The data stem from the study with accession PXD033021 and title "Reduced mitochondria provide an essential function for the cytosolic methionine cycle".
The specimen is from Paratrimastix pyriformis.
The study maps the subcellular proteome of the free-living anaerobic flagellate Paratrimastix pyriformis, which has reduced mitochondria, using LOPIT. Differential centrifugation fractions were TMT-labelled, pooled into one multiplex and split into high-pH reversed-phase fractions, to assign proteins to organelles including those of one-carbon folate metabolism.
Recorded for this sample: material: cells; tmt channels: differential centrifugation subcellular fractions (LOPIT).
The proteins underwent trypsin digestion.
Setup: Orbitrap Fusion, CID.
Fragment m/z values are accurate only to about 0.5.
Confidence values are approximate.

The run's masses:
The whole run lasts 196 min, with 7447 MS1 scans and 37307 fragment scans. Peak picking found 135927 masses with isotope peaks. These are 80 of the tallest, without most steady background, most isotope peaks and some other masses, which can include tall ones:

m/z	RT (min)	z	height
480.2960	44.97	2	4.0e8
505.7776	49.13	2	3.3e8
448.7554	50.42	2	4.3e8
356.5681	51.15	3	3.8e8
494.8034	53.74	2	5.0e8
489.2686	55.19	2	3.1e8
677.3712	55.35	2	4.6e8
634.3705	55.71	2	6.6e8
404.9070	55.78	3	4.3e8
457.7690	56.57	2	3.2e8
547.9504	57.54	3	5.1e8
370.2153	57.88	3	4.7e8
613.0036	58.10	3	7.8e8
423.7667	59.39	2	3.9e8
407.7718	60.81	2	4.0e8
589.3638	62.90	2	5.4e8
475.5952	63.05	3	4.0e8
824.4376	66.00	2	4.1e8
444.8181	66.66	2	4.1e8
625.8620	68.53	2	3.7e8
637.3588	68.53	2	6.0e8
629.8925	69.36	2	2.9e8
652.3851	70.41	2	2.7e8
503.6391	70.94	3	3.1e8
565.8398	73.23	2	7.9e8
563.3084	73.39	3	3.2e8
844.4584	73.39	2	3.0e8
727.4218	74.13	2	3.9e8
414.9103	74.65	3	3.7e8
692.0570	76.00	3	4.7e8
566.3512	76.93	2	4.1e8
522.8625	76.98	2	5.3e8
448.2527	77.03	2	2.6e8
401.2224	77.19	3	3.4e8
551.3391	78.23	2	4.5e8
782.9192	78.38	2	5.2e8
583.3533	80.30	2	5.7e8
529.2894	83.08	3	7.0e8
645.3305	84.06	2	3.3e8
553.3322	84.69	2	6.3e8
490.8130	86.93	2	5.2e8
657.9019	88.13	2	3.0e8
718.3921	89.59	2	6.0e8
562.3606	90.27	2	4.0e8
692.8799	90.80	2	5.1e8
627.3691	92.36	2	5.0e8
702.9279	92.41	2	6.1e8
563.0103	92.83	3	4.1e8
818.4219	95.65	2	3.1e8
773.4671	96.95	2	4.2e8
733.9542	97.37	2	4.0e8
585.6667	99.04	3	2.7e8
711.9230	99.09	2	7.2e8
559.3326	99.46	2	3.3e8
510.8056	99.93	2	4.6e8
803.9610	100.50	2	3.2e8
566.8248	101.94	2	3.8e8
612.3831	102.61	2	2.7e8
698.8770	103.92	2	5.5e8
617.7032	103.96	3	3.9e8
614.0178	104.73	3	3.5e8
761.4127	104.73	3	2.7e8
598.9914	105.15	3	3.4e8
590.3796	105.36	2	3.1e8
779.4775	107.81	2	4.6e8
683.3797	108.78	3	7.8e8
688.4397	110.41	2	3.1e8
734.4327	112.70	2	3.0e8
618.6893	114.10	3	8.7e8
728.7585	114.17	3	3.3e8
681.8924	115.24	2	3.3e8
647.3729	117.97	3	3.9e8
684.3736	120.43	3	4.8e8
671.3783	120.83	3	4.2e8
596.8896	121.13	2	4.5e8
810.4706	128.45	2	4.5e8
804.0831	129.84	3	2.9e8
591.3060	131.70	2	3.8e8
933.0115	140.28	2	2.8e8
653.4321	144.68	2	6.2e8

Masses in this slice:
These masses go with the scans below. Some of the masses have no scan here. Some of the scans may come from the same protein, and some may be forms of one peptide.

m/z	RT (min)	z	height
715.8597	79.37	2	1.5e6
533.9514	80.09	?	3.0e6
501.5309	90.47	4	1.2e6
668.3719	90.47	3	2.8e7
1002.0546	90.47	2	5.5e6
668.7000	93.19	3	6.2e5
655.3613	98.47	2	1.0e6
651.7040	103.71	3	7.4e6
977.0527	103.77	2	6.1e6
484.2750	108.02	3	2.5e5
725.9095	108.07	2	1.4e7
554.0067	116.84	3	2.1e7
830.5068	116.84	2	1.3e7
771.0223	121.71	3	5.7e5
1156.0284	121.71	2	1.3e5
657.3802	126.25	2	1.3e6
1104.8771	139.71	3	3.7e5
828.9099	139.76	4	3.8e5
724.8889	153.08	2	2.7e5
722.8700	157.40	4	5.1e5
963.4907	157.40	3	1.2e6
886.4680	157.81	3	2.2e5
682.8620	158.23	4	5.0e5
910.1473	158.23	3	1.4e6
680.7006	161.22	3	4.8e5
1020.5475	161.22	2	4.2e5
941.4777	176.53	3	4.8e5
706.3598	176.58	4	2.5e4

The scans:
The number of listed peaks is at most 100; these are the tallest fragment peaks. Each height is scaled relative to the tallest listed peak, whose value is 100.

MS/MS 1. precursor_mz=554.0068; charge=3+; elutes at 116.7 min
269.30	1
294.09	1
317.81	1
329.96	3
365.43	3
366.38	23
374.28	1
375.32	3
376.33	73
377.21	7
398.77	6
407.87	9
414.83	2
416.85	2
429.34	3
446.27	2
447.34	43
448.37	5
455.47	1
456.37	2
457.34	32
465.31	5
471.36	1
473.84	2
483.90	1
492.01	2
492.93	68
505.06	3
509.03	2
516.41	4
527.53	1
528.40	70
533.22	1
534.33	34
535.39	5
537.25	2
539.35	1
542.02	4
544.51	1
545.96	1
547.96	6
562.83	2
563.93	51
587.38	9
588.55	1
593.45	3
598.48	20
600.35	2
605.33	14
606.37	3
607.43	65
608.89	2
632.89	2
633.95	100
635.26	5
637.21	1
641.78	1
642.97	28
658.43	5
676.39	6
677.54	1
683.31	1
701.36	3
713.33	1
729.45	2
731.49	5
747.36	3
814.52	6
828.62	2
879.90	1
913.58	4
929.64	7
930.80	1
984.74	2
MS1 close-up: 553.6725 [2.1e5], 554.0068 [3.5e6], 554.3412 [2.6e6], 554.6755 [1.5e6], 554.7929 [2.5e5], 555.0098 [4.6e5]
Peptide matches:
1. (tmt)-AAVETLVAAASAK(tmt)	0.99
Protein: Narbonolide/10-deoxymethynolide synthase PikA1 (PAPYR_8948, A0ABQ8U9J5)
Marked peaks:
633.95 → b12-H2O++
376.33 → y1
528.40 → b9++
492.93 → b8++
607.43 → b11++
563.93 → b10++
447.34 → y2
534.33 → y3
457.34 → b7++
642.97 → b12++
598.48 → b11-H2O++
605.33 → y4
587.38 → y4-H2O
407.87 → b6++
377.21 → y1 13C
676.39 → y5
814.52 → b6
398.77 → b6-H2O++
658.43 → y5-H2O
535.39 → y3 13C
913.58 → b7
516.41 → y3-H2O
747.36 → y6
429.34 → y2-H2O
701.36 → b5
606.37 → y4 13C
588.55 → y4-H2O 13C
677.54 → y5 13C

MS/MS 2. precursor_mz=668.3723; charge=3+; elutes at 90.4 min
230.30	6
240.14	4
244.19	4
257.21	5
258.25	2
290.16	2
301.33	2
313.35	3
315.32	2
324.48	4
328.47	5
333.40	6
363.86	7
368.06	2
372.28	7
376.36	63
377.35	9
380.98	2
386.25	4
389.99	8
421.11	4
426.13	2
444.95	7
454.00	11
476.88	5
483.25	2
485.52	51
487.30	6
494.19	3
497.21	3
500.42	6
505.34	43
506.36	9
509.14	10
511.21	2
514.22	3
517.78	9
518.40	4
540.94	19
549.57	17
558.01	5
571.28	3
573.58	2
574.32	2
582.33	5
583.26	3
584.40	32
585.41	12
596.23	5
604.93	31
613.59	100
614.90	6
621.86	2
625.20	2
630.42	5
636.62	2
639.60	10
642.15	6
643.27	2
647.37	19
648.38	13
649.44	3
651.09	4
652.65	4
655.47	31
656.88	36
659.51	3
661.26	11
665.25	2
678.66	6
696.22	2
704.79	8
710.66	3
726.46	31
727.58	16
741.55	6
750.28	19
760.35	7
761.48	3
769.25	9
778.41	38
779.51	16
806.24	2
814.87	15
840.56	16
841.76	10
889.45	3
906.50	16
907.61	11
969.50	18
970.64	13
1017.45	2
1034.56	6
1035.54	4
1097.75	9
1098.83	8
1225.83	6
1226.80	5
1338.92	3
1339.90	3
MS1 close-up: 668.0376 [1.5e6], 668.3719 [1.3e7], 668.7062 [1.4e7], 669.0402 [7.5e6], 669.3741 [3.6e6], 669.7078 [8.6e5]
Peptide matches:
1. (tmt)-AALVAANEQQLC(cam)EK(tmt)	0.99
Protein: Narbonolide/10-deoxymethynolide synthase PikA1 (PAPYR_8948, A0ABQ8U9J5)
Marked peaks:
613.59 → b10++
376.36 → y1
485.52 → b8++
505.34 → y2
778.41 → y4
584.40 → b4
726.46 → b6
655.47 → b5
647.37 → y3-H2O
750.28 → b12++
969.50 → b8
549.57 → b9++
727.58 → b6 13C
906.50 → y5
779.51 → y4 13C
840.56 → b7
814.87 → b13++
970.64 → b8 13C
585.41 → b4 13C
454.00 → y5++
907.61 → y5 13C
639.60 → y8++
1097.75 → b9
377.35 → y1 13C
506.36 → y2 13C
517.78 → y6++
389.99 → y4++
372.28 → b2
487.30 → y2-H2O
1225.83 → b10
1034.56 → y6
1226.80 → b10 13C
582.33 → y7++
1035.54 → y6 13C
1339.90 → b11 13C
1338.92 → b11
889.45 → y5-NH3

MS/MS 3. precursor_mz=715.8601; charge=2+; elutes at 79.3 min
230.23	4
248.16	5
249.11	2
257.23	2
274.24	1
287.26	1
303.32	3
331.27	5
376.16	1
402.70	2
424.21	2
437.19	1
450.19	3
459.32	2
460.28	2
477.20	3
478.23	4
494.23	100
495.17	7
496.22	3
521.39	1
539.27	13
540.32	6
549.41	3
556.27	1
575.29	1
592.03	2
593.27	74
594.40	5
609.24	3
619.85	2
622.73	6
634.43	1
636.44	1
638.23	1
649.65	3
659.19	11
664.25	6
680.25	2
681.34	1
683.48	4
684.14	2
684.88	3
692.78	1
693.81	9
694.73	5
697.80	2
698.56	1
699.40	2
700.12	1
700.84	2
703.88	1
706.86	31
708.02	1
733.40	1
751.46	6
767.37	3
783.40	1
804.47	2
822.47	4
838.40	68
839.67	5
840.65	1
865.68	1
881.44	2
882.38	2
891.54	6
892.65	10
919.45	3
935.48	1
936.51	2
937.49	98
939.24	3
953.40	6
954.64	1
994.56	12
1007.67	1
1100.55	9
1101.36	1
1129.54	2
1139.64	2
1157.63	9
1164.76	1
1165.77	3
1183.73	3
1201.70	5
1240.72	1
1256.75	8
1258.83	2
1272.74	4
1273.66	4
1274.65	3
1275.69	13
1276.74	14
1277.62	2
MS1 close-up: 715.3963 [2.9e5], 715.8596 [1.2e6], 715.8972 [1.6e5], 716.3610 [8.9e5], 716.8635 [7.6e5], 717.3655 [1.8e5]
Peptide matches:
1. (tmt)-TFDASAN(deam)GYVR	0.99
Protein: Narbonolide/10-deoxymethynolide synthase PikA1 (PAPYR_8948, A0ABQ8U9J5)
Marked peaks:
494.23 → y4
937.49 → b7
593.27 → b3
838.40 → y8
706.86 → p-H2O++
994.56 → b8
1157.63 → b9
1100.55 → y10
1256.75 → b10
495.17 → y4 13C
751.46 → b5
953.40 → y9
664.25 → b4
331.27 → b1
594.40 → b3 13C
478.23 → b2
822.47 → b6
767.37 → y7
303.32 → a1
450.19 → a2
919.45 → b7-H2O
609.24 → y5
680.25 → y6
1139.64 → b9-H2O
936.51 → y9-NH3
257.23 → y2-NH3
1101.36 → y10 13C
681.34 → y6 13C

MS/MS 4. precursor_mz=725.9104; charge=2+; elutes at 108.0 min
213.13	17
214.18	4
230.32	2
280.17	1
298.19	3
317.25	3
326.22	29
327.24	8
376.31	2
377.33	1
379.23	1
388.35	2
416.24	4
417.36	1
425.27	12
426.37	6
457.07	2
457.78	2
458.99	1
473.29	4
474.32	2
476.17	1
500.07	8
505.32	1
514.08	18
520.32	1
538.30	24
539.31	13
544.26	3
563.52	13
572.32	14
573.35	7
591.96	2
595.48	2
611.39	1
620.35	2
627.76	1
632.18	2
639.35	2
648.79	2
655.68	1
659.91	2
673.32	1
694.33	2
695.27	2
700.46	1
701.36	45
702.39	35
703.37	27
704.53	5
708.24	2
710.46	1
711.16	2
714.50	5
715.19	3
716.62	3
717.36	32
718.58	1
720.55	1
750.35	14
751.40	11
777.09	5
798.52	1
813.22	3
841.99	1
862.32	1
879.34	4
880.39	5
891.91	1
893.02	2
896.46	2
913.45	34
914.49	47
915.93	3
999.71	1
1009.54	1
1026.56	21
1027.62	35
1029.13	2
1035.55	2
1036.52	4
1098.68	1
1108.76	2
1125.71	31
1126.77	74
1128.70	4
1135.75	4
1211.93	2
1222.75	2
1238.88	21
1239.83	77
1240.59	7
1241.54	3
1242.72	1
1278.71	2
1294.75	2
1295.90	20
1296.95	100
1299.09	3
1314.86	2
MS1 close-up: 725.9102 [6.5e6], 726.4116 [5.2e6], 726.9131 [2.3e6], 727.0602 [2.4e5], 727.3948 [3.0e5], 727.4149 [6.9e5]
Peptide matches:
1. (tmt)-SVGVEPDIVLGH	0.99
Protein: Narbonolide/10-deoxymethynolide synthase PikA1 (PAPYR_8948, A0ABQ8U9J5)
Marked peaks:
701.36 → b5
913.45 → b7
1125.71 → b9
326.22 → y3
538.30 → y5
1238.88 → b10
1026.56 → b8
1295.90 → b11
213.13 → y2
572.32 → b4
750.35 → y7
425.27 → y4
573.35 → b4 13C
416.24 → b2
879.34 → y8
473.29 → b3
317.25 → b1
1035.55 → y10
388.35 → a2
474.32 → b3 13C
417.36 → b2 13C

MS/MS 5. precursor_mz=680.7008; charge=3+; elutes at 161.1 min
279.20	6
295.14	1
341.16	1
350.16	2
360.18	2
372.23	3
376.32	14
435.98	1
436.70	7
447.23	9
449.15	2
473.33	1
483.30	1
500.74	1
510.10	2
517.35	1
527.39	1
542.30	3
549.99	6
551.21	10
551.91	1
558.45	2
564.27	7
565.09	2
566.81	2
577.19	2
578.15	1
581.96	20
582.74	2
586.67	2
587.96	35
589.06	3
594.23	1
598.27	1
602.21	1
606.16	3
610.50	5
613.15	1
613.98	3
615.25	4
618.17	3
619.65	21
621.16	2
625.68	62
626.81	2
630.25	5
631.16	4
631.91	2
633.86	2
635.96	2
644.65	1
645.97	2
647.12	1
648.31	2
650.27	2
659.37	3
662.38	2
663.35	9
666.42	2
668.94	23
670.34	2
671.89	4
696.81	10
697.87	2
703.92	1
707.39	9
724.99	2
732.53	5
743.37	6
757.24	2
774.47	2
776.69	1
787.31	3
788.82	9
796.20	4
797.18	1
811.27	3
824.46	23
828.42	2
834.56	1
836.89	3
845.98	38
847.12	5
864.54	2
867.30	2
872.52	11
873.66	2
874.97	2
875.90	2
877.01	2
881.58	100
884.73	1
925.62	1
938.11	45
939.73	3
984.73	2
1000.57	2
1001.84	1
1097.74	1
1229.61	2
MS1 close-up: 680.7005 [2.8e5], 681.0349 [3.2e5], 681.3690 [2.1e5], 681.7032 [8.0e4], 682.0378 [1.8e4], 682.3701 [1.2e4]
Peptide matches:
1. (tmt)-SAELLEQTQYAQVALF	0.90
Protein: Narbonolide/10-deoxymethynolide synthase PikA1 (PAPYR_8948, A0ABQ8U9J5)
Marked peaks:
881.58 → b14++
938.11 → b15++
845.98 → b13++
872.52 → b6
696.81 → b10++
551.21 → b8++
279.20 → y2
743.37 → b5
732.53 → b11++
542.30 → b8-H2O++
811.27 → y7
350.16 → y3
360.18 → a2
1229.61 → b9
873.66 → b6 13C

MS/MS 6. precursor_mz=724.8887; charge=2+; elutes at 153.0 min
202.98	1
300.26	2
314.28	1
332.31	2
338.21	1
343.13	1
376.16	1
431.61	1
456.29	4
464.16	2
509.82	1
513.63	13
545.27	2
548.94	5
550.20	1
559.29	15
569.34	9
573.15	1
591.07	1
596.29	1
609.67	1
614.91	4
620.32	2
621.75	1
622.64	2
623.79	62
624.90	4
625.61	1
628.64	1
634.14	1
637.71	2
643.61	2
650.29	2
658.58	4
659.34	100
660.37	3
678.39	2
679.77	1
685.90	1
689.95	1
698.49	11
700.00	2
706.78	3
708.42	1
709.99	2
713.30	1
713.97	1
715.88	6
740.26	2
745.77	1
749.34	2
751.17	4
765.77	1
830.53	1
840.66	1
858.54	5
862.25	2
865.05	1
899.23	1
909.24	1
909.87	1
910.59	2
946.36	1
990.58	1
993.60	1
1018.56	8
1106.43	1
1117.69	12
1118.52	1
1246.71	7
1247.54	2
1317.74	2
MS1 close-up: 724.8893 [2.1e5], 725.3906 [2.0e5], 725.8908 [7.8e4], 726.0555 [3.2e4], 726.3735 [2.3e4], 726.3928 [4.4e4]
Peptide matches:
1. (tmt)-LLLEC(cam)C(cam)VEAL	0.99
Protein: Narbonolide/10-deoxymethynolide synthase PikA1 (PAPYR_8948, A0ABQ8U9J5)
Marked peaks:
1117.69 → b7
698.49 → b4
569.34 → b3
1018.56 → b6
1246.71 → b8
715.88 → p-H2O++
858.54 → b5
751.17 → y6
456.29 → b2
1247.54 → b8 13C
1118.52 → b7 13C

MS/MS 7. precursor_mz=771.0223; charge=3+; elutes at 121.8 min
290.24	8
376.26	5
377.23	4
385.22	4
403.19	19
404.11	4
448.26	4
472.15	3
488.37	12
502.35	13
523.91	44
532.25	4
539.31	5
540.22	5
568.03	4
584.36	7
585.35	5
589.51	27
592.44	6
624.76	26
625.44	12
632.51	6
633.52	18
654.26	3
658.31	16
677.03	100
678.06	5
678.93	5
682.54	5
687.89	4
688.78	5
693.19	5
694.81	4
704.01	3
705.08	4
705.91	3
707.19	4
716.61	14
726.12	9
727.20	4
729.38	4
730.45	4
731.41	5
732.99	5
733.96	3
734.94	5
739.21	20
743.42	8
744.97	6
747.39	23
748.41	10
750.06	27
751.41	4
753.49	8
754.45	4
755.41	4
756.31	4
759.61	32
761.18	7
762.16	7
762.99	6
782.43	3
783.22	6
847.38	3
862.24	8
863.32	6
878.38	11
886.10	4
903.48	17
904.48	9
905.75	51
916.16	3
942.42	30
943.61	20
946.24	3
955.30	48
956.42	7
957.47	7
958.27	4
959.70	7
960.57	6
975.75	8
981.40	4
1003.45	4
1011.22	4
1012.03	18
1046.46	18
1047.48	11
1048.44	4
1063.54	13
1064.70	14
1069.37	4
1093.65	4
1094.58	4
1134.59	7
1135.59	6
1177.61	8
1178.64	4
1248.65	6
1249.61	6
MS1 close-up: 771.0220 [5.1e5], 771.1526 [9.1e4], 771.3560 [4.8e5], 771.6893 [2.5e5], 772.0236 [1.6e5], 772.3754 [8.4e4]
Peptide matches:
1. (tmt)-NNEC(cam)DLAMAC(cam)GVNMVLDR	0.99
Protein: Narbonolide/10-deoxymethynolide synthase PikA1 (PAPYR_8948, A0ABQ8U9J5)
Marked peaks:
905.75 → b14++
955.30 → b15++
523.91 → b7++ or y9-NH3++
589.51 → b8++
747.39 → y6 or b4
403.19 → y3
633.52 → y11++
1046.46 → b7
903.48 → y8
716.61 → y13-H2O++
1063.54 → y9
502.35 → y4
488.37 → b6++
1047.48 → b7 13C
904.48 → y8 13C
862.24 → b5
1177.61 → b8
290.24 → y2
1134.59 → y10
957.47 → b6-H2O
1135.59 → y10 13C
863.32 → b5 13C
958.27 → b6-H2O 13C
1178.64 → b8 13C
532.25 → y9++
404.11 → y3 13C
385.22 → y3-H2O

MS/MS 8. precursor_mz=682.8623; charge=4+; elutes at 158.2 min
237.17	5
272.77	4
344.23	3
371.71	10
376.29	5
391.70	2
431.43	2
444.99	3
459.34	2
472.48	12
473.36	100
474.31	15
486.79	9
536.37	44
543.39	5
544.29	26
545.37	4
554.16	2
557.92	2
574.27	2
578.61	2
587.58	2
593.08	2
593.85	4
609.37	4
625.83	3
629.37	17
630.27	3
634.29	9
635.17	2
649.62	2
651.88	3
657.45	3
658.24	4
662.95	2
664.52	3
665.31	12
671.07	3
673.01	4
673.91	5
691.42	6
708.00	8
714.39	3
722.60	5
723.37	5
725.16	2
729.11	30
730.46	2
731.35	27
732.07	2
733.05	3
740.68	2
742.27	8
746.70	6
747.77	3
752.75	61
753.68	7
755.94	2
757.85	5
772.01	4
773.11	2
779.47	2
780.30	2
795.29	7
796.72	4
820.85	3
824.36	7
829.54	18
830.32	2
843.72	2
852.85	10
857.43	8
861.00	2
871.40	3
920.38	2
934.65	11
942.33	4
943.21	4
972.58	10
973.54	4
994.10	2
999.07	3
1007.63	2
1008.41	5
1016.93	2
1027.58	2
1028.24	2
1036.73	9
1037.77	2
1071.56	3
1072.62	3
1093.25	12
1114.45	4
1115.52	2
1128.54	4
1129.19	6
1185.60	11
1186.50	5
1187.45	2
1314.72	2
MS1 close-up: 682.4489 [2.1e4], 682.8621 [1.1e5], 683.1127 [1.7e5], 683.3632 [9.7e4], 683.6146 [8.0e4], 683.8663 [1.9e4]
Peptide matches:
1. (tmt)-ASAGLLDDVDQFDAGYFGIAPK(tmt)	0.99
Protein: Narbonolide/10-deoxymethynolide synthase PikA1 (PAPYR_8948, A0ABQ8U9J5)
Marked peaks:
473.36 → y2
536.37 → b9++
731.35 → b12++
544.29 → y3
829.54 → y13++
629.37 → b5
474.31 → y2 13C
1093.25 → b19++
934.65 → b16++
972.58 → b8
852.85 → b15++
371.71 → b6++
634.29 → y10++
1036.73 → b18++
486.79 → b8++
857.43 → b7
708.00 → y11++
376.29 → y1
973.54 → b8 13C
772.01 → y12++
545.37 → y3 13C
1071.56 → b9
630.27 → b5 13C
657.45 → y4
1314.72 → b11
994.10 → y16++
459.34 → b3

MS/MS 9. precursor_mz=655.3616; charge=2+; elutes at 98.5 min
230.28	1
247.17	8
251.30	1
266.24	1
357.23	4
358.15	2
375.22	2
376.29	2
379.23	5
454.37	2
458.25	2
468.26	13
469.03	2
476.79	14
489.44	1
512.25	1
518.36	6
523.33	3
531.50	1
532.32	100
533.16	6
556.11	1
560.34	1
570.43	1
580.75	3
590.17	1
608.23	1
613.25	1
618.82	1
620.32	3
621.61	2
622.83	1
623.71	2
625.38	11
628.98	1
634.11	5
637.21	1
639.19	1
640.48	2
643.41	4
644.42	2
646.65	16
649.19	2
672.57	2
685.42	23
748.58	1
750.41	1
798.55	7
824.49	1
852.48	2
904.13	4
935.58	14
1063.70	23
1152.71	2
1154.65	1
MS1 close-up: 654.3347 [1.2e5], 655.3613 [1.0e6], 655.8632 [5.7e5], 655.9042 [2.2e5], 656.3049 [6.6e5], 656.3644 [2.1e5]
Peptide matches:
1. (tmt)-VQLDLHQPM	0.99
Protein: Narbonolide/10-deoxymethynolide synthase PikA1 (PAPYR_8948, A0ABQ8U9J5)
Marked peaks:
532.32 → b7++
685.42 → b4
1063.70 → b7
646.65 → p-H2O++
935.58 → b6
468.26 → b6++
625.38 → y5
247.17 → y2
798.55 → b5
357.23 → y3-H2O

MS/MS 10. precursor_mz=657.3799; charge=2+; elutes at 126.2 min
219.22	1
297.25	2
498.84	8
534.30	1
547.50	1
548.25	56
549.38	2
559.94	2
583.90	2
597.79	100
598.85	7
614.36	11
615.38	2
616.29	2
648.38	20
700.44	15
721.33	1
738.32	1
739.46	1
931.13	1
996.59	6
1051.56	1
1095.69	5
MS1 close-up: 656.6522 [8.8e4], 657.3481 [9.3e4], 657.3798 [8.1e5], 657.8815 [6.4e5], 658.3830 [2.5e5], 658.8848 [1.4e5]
Peptide matches:
1. (tmt)-LEDIPAQVVT	0.85
2. another sequence or form	0.15
Protein: Narbonolide/10-deoxymethynolide synthase PikA1 (PAPYR_8948, A0ABQ8U9J5)
Marked peaks:
648.38 → p-H2O++
700.44 → b4
614.36 → y6
996.59 → b7
1095.69 → b8
615.38 → y6 13C
219.22 → y2

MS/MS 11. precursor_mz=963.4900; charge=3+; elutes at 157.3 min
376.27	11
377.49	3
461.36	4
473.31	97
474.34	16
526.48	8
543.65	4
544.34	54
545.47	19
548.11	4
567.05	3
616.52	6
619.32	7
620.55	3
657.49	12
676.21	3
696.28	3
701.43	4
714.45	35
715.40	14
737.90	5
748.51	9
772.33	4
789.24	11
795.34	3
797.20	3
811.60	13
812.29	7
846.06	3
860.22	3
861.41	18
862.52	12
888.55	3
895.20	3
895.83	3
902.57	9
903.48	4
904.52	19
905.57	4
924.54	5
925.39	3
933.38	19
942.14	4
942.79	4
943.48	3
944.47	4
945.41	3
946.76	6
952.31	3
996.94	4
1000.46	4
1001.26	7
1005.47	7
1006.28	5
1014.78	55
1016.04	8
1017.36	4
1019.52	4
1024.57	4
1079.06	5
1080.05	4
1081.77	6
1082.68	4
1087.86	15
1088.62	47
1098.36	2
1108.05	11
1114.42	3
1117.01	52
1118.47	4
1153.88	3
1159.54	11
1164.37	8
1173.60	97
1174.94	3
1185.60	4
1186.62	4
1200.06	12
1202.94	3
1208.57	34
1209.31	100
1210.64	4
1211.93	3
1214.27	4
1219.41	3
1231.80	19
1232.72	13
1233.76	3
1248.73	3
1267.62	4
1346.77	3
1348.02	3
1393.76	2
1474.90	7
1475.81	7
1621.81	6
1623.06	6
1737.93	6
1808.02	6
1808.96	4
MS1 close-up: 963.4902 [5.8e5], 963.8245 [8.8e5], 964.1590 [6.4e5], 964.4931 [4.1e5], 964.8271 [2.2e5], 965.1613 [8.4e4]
Relative to scan 8, this peptide measures about 160.03 Da heavier. The peaks in common include scan 8's y1, y2, y3 and y4. Moved by the same mass, divided by the ion's charge: scan 8's b3 to 619.32 (b4 here), b9 to 1231.80 (b10 here), b12++ to 811.60 (b13++ here), b16++ to 1014.78 (b17++ here).
Peptide matches:
1. (tmt)-C(cam)ASAGLLDDVDQFDAGYFGIAPK(tmt)	0.99
Protein: Narbonolide/10-deoxymethynolide synthase PikA1 (PAPYR_8948, A0ABQ8U9J5)
Marked peaks:
473.31 → y2
1014.78 → b17++
544.34 → y3
714.45 → y5
1208.57 → b21++
904.52 → b15++
933.38 → b16++
545.47 → y3 13C
1231.80 → b10
861.41 → y6
474.34 → y2 13C
1087.86 → b18++
715.40 → y5 13C
811.60 → b13++
1232.72 → b10 13C
862.52 → y6 13C
1200.06 → b21-H2O++ or b21-NH3++
657.49 → y4
376.27 → y1
902.57 → b7
619.32 → b4
1621.81 → b13
737.90 → b12++
1267.62 → y10
1024.57 → y7
903.48 → b7 13C
461.36 → b2
1346.77 → b11

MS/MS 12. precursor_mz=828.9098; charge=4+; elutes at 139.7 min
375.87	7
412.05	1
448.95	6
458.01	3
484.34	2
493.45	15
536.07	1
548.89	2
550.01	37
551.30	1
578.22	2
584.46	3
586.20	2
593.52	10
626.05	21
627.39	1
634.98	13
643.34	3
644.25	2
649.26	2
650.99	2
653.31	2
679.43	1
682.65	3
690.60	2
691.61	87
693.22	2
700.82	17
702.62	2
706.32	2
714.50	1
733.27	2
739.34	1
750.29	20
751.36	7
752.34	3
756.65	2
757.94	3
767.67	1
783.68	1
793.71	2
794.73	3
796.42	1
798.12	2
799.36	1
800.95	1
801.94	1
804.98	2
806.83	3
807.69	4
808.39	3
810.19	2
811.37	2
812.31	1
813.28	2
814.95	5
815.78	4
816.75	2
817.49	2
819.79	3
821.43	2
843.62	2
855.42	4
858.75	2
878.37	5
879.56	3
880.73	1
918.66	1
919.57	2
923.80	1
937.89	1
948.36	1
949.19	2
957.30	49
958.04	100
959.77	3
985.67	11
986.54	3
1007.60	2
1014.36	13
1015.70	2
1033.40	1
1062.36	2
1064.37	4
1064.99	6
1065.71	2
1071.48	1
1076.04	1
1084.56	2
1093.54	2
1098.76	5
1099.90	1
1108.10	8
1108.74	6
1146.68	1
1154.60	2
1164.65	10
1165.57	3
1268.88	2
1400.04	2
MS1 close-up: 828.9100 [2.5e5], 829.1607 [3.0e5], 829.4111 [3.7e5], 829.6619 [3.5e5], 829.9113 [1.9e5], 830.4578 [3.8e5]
Peptide matches:
1. (tmt)-VISNLTGAISTLPSTPETFM(ox)EGAPC(cam)C(cam)SAR	0.99
Protein: Narbonolide/10-deoxymethynolide synthase PikA1 (PAPYR_8948, A0ABQ8U9J5)
Marked peaks:
957.30 → y17++
550.01 → b9++
750.29 → y6
700.82 → b12++
493.45 → y4 or b8++
1014.36 → y18++
985.67 → b8
1164.65 → y21++
593.52 → b10++
1108.10 → y20++
375.87 → y6++
751.36 → y6 13C
878.37 → y8
814.95 → y14++
1098.76 → b9
879.56 → y8 13C
986.54 → b8 13C
643.34 → b4
1007.60 → y9
821.43 → y7
1400.04 → b12
1099.90 → b9 13C

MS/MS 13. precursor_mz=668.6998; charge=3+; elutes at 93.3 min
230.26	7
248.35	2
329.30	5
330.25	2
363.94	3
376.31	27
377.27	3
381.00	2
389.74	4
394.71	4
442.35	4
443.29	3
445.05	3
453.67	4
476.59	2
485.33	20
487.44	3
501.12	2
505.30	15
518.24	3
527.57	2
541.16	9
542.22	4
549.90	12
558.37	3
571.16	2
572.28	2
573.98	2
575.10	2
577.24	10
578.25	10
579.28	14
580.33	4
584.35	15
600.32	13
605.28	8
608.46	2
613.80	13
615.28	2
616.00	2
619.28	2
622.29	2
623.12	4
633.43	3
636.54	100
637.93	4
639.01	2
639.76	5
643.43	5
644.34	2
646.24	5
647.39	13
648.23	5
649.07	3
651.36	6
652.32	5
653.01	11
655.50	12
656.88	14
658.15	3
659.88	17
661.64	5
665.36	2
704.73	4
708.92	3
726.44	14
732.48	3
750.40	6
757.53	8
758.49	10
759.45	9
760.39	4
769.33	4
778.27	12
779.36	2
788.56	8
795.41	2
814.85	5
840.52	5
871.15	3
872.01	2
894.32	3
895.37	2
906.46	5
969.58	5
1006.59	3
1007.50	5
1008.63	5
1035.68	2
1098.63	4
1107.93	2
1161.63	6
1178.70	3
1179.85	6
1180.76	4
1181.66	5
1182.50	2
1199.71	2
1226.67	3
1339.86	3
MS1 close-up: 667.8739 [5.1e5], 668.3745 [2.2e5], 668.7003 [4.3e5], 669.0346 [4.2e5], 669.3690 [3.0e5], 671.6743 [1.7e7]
Relative to scan 2, this peptide measures about 0.98 Da heavier. The peaks in common include scan 2's b9++, b10++, b12++, y1, y2, y4, y5 and y8++.
Peptide matches:
1. (tmt)-AALVAANEQ(deam)QLC(cam)EK(tmt)	0.99
Protein: Narbonolide/10-deoxymethynolide synthase PikA1 (PAPYR_8948, A0ABQ8U9J5)
Marked peaks:
376.31 → y1
485.33 → b3
505.30 → y2
584.35 → b4
726.44 → b6
647.39 → y3-H2O
613.80 → b10++
655.50 → b5
549.90 → b9++
778.27 → y4
750.40 → b12++
906.46 → y5
840.52 → b7
648.23 → y3-H2O 13C
639.76 → y8++
969.58 → b8
1098.63 → b9
1226.67 → b10
377.27 → y1 13C
1339.86 → b11
779.36 → y4 13C
665.36 → y3

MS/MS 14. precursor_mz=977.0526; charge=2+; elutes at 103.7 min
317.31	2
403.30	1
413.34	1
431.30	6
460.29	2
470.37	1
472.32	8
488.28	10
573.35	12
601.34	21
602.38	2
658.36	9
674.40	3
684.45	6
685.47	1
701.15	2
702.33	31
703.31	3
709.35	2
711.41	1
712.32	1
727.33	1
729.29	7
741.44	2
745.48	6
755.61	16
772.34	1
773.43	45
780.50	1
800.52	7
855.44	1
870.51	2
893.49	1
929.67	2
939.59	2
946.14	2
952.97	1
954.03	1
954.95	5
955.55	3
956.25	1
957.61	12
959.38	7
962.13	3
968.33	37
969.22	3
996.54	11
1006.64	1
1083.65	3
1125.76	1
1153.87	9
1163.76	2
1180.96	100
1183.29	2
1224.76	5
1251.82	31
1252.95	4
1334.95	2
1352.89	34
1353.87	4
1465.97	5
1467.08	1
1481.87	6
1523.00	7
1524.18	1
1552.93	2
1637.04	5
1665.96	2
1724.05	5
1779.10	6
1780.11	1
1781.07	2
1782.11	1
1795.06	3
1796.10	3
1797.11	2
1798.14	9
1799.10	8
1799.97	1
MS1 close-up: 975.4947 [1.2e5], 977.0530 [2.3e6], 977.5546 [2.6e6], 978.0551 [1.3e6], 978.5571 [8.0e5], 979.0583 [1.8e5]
Peptide matches:
1. (tmt)-SNGLTAPSPVAQEALLR	0.99
Protein: Narbonolide/10-deoxymethynolide synthase PikA1 (PAPYR_8948, A0ABQ8U9J5)
Marked peaks:
1180.96 → y11
773.43 → b6
968.33 → p-H2O++
1352.89 → y13
702.33 → b5
1251.82 → y12
601.34 → y5 or b4
755.61 → b6-H2O
573.35 → a4
957.61 → b8
996.54 → y9
488.28 → b3
1153.87 → b10
472.32 → y4
729.29 → y6
1523.00 → y15
800.52 → y7
745.48 → a6
431.30 → b2
1779.10 → b16
684.45 → b5-H2O
1481.87 → b13
1465.97 → y14
1637.04 → y16
1224.76 → b11
1252.95 → y12 13C
1353.87 → y13 13C
1083.65 → y10
674.40 → a5
703.31 → b5 13C
939.59 → b8-H2O
1665.96 → b15
1163.76 → y11-NH3
317.31 → b1
1780.11 → b16 13C
1524.18 → y15 13C
1467.08 → y14 13C

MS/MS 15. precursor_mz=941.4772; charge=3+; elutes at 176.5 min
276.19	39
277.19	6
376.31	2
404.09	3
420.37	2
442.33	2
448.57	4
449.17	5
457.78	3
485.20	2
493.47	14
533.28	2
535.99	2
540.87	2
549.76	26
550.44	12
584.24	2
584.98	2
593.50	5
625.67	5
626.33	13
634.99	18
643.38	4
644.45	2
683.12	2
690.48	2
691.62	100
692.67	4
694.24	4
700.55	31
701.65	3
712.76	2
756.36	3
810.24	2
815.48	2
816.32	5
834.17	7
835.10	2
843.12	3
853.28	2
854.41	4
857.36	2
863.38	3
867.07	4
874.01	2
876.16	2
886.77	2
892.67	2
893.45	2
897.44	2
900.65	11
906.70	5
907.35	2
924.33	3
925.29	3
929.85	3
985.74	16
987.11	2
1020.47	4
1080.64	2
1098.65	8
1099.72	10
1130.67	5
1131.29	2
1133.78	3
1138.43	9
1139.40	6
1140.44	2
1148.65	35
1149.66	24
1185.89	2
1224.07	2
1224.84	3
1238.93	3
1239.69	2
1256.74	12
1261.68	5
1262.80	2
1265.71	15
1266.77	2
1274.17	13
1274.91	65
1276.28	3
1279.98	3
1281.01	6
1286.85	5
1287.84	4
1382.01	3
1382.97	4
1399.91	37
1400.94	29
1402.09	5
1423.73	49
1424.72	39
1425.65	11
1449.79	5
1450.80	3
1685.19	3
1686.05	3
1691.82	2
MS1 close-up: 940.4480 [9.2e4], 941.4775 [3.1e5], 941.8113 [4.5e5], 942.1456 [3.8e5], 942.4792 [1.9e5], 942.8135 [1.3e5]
Relative to scan 12, this peptide measures about 490.20 Da lighter. Recurring here: scan 12's b4, b8, b9, b9++, b12 and b12++.
Peptide matches:
1. (tmt)-VISNLTGAISTLPSTPETFMEGAPC(cam)	0.99
Protein: Narbonolide/10-deoxymethynolide synthase PikA1 (PAPYR_8948, A0ABQ8U9J5)
Marked peaks:
691.62 → b12-H2O++
1423.73 → y13
1424.72 → y13 13C
276.19 → y2
1399.91 → b12
700.55 → b12++
1400.94 → b12 13C
549.76 → b9++
985.74 → b8
493.47 → b8++
1274.17 → b23++
626.33 → b4-NH3
1138.43 → y10
1098.65 → b9
1139.40 → y10 13C
1286.85 → b11
1287.84 → b11 13C
643.38 → b4
843.12 → b15++
1686.05 → b15 13C
1685.19 → b15
404.09 → y4
1185.89 → b10
533.28 → y5

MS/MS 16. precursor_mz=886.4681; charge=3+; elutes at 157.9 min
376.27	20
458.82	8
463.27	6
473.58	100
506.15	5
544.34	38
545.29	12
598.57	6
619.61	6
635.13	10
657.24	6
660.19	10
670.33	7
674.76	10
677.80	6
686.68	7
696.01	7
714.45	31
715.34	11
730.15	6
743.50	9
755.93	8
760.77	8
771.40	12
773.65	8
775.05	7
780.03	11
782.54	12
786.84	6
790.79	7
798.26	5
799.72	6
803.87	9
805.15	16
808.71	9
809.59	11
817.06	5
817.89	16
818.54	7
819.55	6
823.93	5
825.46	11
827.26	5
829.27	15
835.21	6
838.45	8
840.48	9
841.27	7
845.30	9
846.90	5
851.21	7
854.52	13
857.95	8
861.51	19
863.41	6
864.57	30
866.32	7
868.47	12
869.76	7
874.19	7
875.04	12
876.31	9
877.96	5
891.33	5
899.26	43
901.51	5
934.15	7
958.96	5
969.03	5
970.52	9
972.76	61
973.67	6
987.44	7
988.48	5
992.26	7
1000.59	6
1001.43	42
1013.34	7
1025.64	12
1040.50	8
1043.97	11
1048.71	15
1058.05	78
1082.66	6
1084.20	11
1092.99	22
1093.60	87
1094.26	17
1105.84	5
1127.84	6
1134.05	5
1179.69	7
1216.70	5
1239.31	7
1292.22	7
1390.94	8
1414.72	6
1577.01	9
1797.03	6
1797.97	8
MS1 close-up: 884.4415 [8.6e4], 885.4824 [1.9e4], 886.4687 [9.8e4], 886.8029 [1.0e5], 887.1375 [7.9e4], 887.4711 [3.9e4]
Relative to scan 8, this peptide measures about 71.04 Da lighter. Recurring here: that scan's y1, y3 and y13++. Moved by the same mass, divided by the ion's charge: scan 8's b8 to 901.51 (b7 here), b9 to 1000.59 (b8 here), b12++ to 696.01 (b11++ here), b16++ to 899.26 (b15++ here), b18++ to 1001.43 (b17++ here).
Peptide matches:
1. (tmt)-SAGLLDDVDQFDAGYFGIAPK(tmt)	0.99
Protein: Narbonolide/10-deoxymethynolide synthase PikA1 (PAPYR_8948, A0ABQ8U9J5)
Marked peaks:
972.76 → b16++
899.26 → b15++
1001.43 → b17++
544.34 → y3
714.45 → y5
1092.99 → b19++
376.27 → y1
861.51 → y6
817.89 → b14++
1048.71 → b18-H2O++
829.27 → y13++
545.29 → y3 13C
715.34 → y5 13C
780.03 → b13-H2O++
1084.20 → b19-H2O++
696.01 → b11++
1000.59 → b8
1414.72 → y11
901.51 → b7

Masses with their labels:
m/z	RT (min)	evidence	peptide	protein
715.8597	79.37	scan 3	(tmt)-TFDASAN(deam)GYVR	Narbonolide/10-deoxymethynolide synthase PikA1 (A0ABQ8U9J5)
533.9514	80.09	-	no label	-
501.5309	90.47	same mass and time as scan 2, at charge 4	(tmt)-AALVAANEQQLC(cam)EK(tmt)	Narbonolide/10-deoxymethynolide synthase PikA1 (A0ABQ8U9J5)
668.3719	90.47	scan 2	(tmt)-AALVAANEQQLC(cam)EK(tmt)	Narbonolide/10-deoxymethynolide synthase PikA1 (A0ABQ8U9J5)
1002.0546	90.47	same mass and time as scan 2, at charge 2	(tmt)-AALVAANEQQLC(cam)EK(tmt)	Narbonolide/10-deoxymethynolide synthase PikA1 (A0ABQ8U9J5)
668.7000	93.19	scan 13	(tmt)-AALVAANEQ(deam)QLC(cam)EK(tmt)	Narbonolide/10-deoxymethynolide synthase PikA1 (A0ABQ8U9J5)
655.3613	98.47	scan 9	(tmt)-VQLDLHQPM	Narbonolide/10-deoxymethynolide synthase PikA1 (A0ABQ8U9J5)
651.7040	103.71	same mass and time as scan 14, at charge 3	(tmt)-SNGLTAPSPVAQEALLR	Narbonolide/10-deoxymethynolide synthase PikA1 (A0ABQ8U9J5)
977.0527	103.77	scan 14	(tmt)-SNGLTAPSPVAQEALLR	Narbonolide/10-deoxymethynolide synthase PikA1 (A0ABQ8U9J5)
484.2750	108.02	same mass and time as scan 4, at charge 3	(tmt)-SVGVEPDIVLGH	Narbonolide/10-deoxymethynolide synthase PikA1 (A0ABQ8U9J5)
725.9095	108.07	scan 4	(tmt)-SVGVEPDIVLGH	Narbonolide/10-deoxymethynolide synthase PikA1 (A0ABQ8U9J5)
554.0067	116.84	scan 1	(tmt)-AAVETLVAAASAK(tmt)	Narbonolide/10-deoxymethynolide synthase PikA1 (A0ABQ8U9J5)
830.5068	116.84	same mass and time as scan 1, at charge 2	(tmt)-AAVETLVAAASAK(tmt)	Narbonolide/10-deoxymethynolide synthase PikA1 (A0ABQ8U9J5)
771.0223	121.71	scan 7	(tmt)-NNEC(cam)DLAMAC(cam)GVNMVLDR	Narbonolide/10-deoxymethynolide synthase PikA1 (A0ABQ8U9J5)
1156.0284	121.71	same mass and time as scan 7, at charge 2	(tmt)-NNEC(cam)DLAMAC(cam)GVNMVLDR	Narbonolide/10-deoxymethynolide synthase PikA1 (A0ABQ8U9J5)
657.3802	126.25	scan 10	(tmt)-LEDIPAQVVT	Narbonolide/10-deoxymethynolide synthase PikA1 (A0ABQ8U9J5)
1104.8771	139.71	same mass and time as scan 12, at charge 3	(tmt)-VISNLTGAISTLPSTPETFM(ox)EGAPC(cam)C(cam)SAR	Narbonolide/10-deoxymethynolide synthase PikA1 (A0ABQ8U9J5)
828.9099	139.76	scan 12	(tmt)-VISNLTGAISTLPSTPETFM(ox)EGAPC(cam)C(cam)SAR	Narbonolide/10-deoxymethynolide synthase PikA1 (A0ABQ8U9J5)
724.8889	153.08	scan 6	(tmt)-LLLEC(cam)C(cam)VEAL	Narbonolide/10-deoxymethynolide synthase PikA1 (A0ABQ8U9J5)
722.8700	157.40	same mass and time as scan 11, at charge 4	(tmt)-C(cam)ASAGLLDDVDQFDAGYFGIAPK(tmt)	Narbonolide/10-deoxymethynolide synthase PikA1 (A0ABQ8U9J5)
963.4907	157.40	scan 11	(tmt)-C(cam)ASAGLLDDVDQFDAGYFGIAPK(tmt)	Narbonolide/10-deoxymethynolide synthase PikA1 (A0ABQ8U9J5)
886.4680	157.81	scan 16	(tmt)-SAGLLDDVDQFDAGYFGIAPK(tmt)	Narbonolide/10-deoxymethynolide synthase PikA1 (A0ABQ8U9J5)
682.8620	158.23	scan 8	(tmt)-ASAGLLDDVDQFDAGYFGIAPK(tmt)	Narbonolide/10-deoxymethynolide synthase PikA1 (A0ABQ8U9J5)
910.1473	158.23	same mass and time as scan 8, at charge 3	(tmt)-ASAGLLDDVDQFDAGYFGIAPK(tmt)	Narbonolide/10-deoxymethynolide synthase PikA1 (A0ABQ8U9J5)
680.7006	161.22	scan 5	(tmt)-SAELLEQTQYAQVALF	Narbonolide/10-deoxymethynolide synthase PikA1 (A0ABQ8U9J5)
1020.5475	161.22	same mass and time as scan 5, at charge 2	(tmt)-SAELLEQTQYAQVALF	Narbonolide/10-deoxymethynolide synthase PikA1 (A0ABQ8U9J5)
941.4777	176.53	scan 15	(tmt)-VISNLTGAISTLPSTPETFMEGAPC(cam)	Narbonolide/10-deoxymethynolide synthase PikA1 (A0ABQ8U9J5)
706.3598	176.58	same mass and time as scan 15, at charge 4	(tmt)-VISNLTGAISTLPSTPETFMEGAPC(cam)	Narbonolide/10-deoxymethynolide synthase PikA1 (A0ABQ8U9J5)

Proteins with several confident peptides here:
- Scans 1, 2, 3, 4, 5, 6, 7, 8, 9, 10, 11, 12, 13, 14, 15 and 16: 15 peptides of Narbonolide/10-deoxymethynolide synthase PikA1 (PAPYR_8948, A0ABQ8U9J5). These scans cover residues 922-930, 1057-1079, 1090-1099, 1187-1204, 1224-1234, 1271-1287, 1383-1392, 1495-1508, 1584-1599, 1611-1622, 1708-1720 and 1766-1794 of its 17079 residues.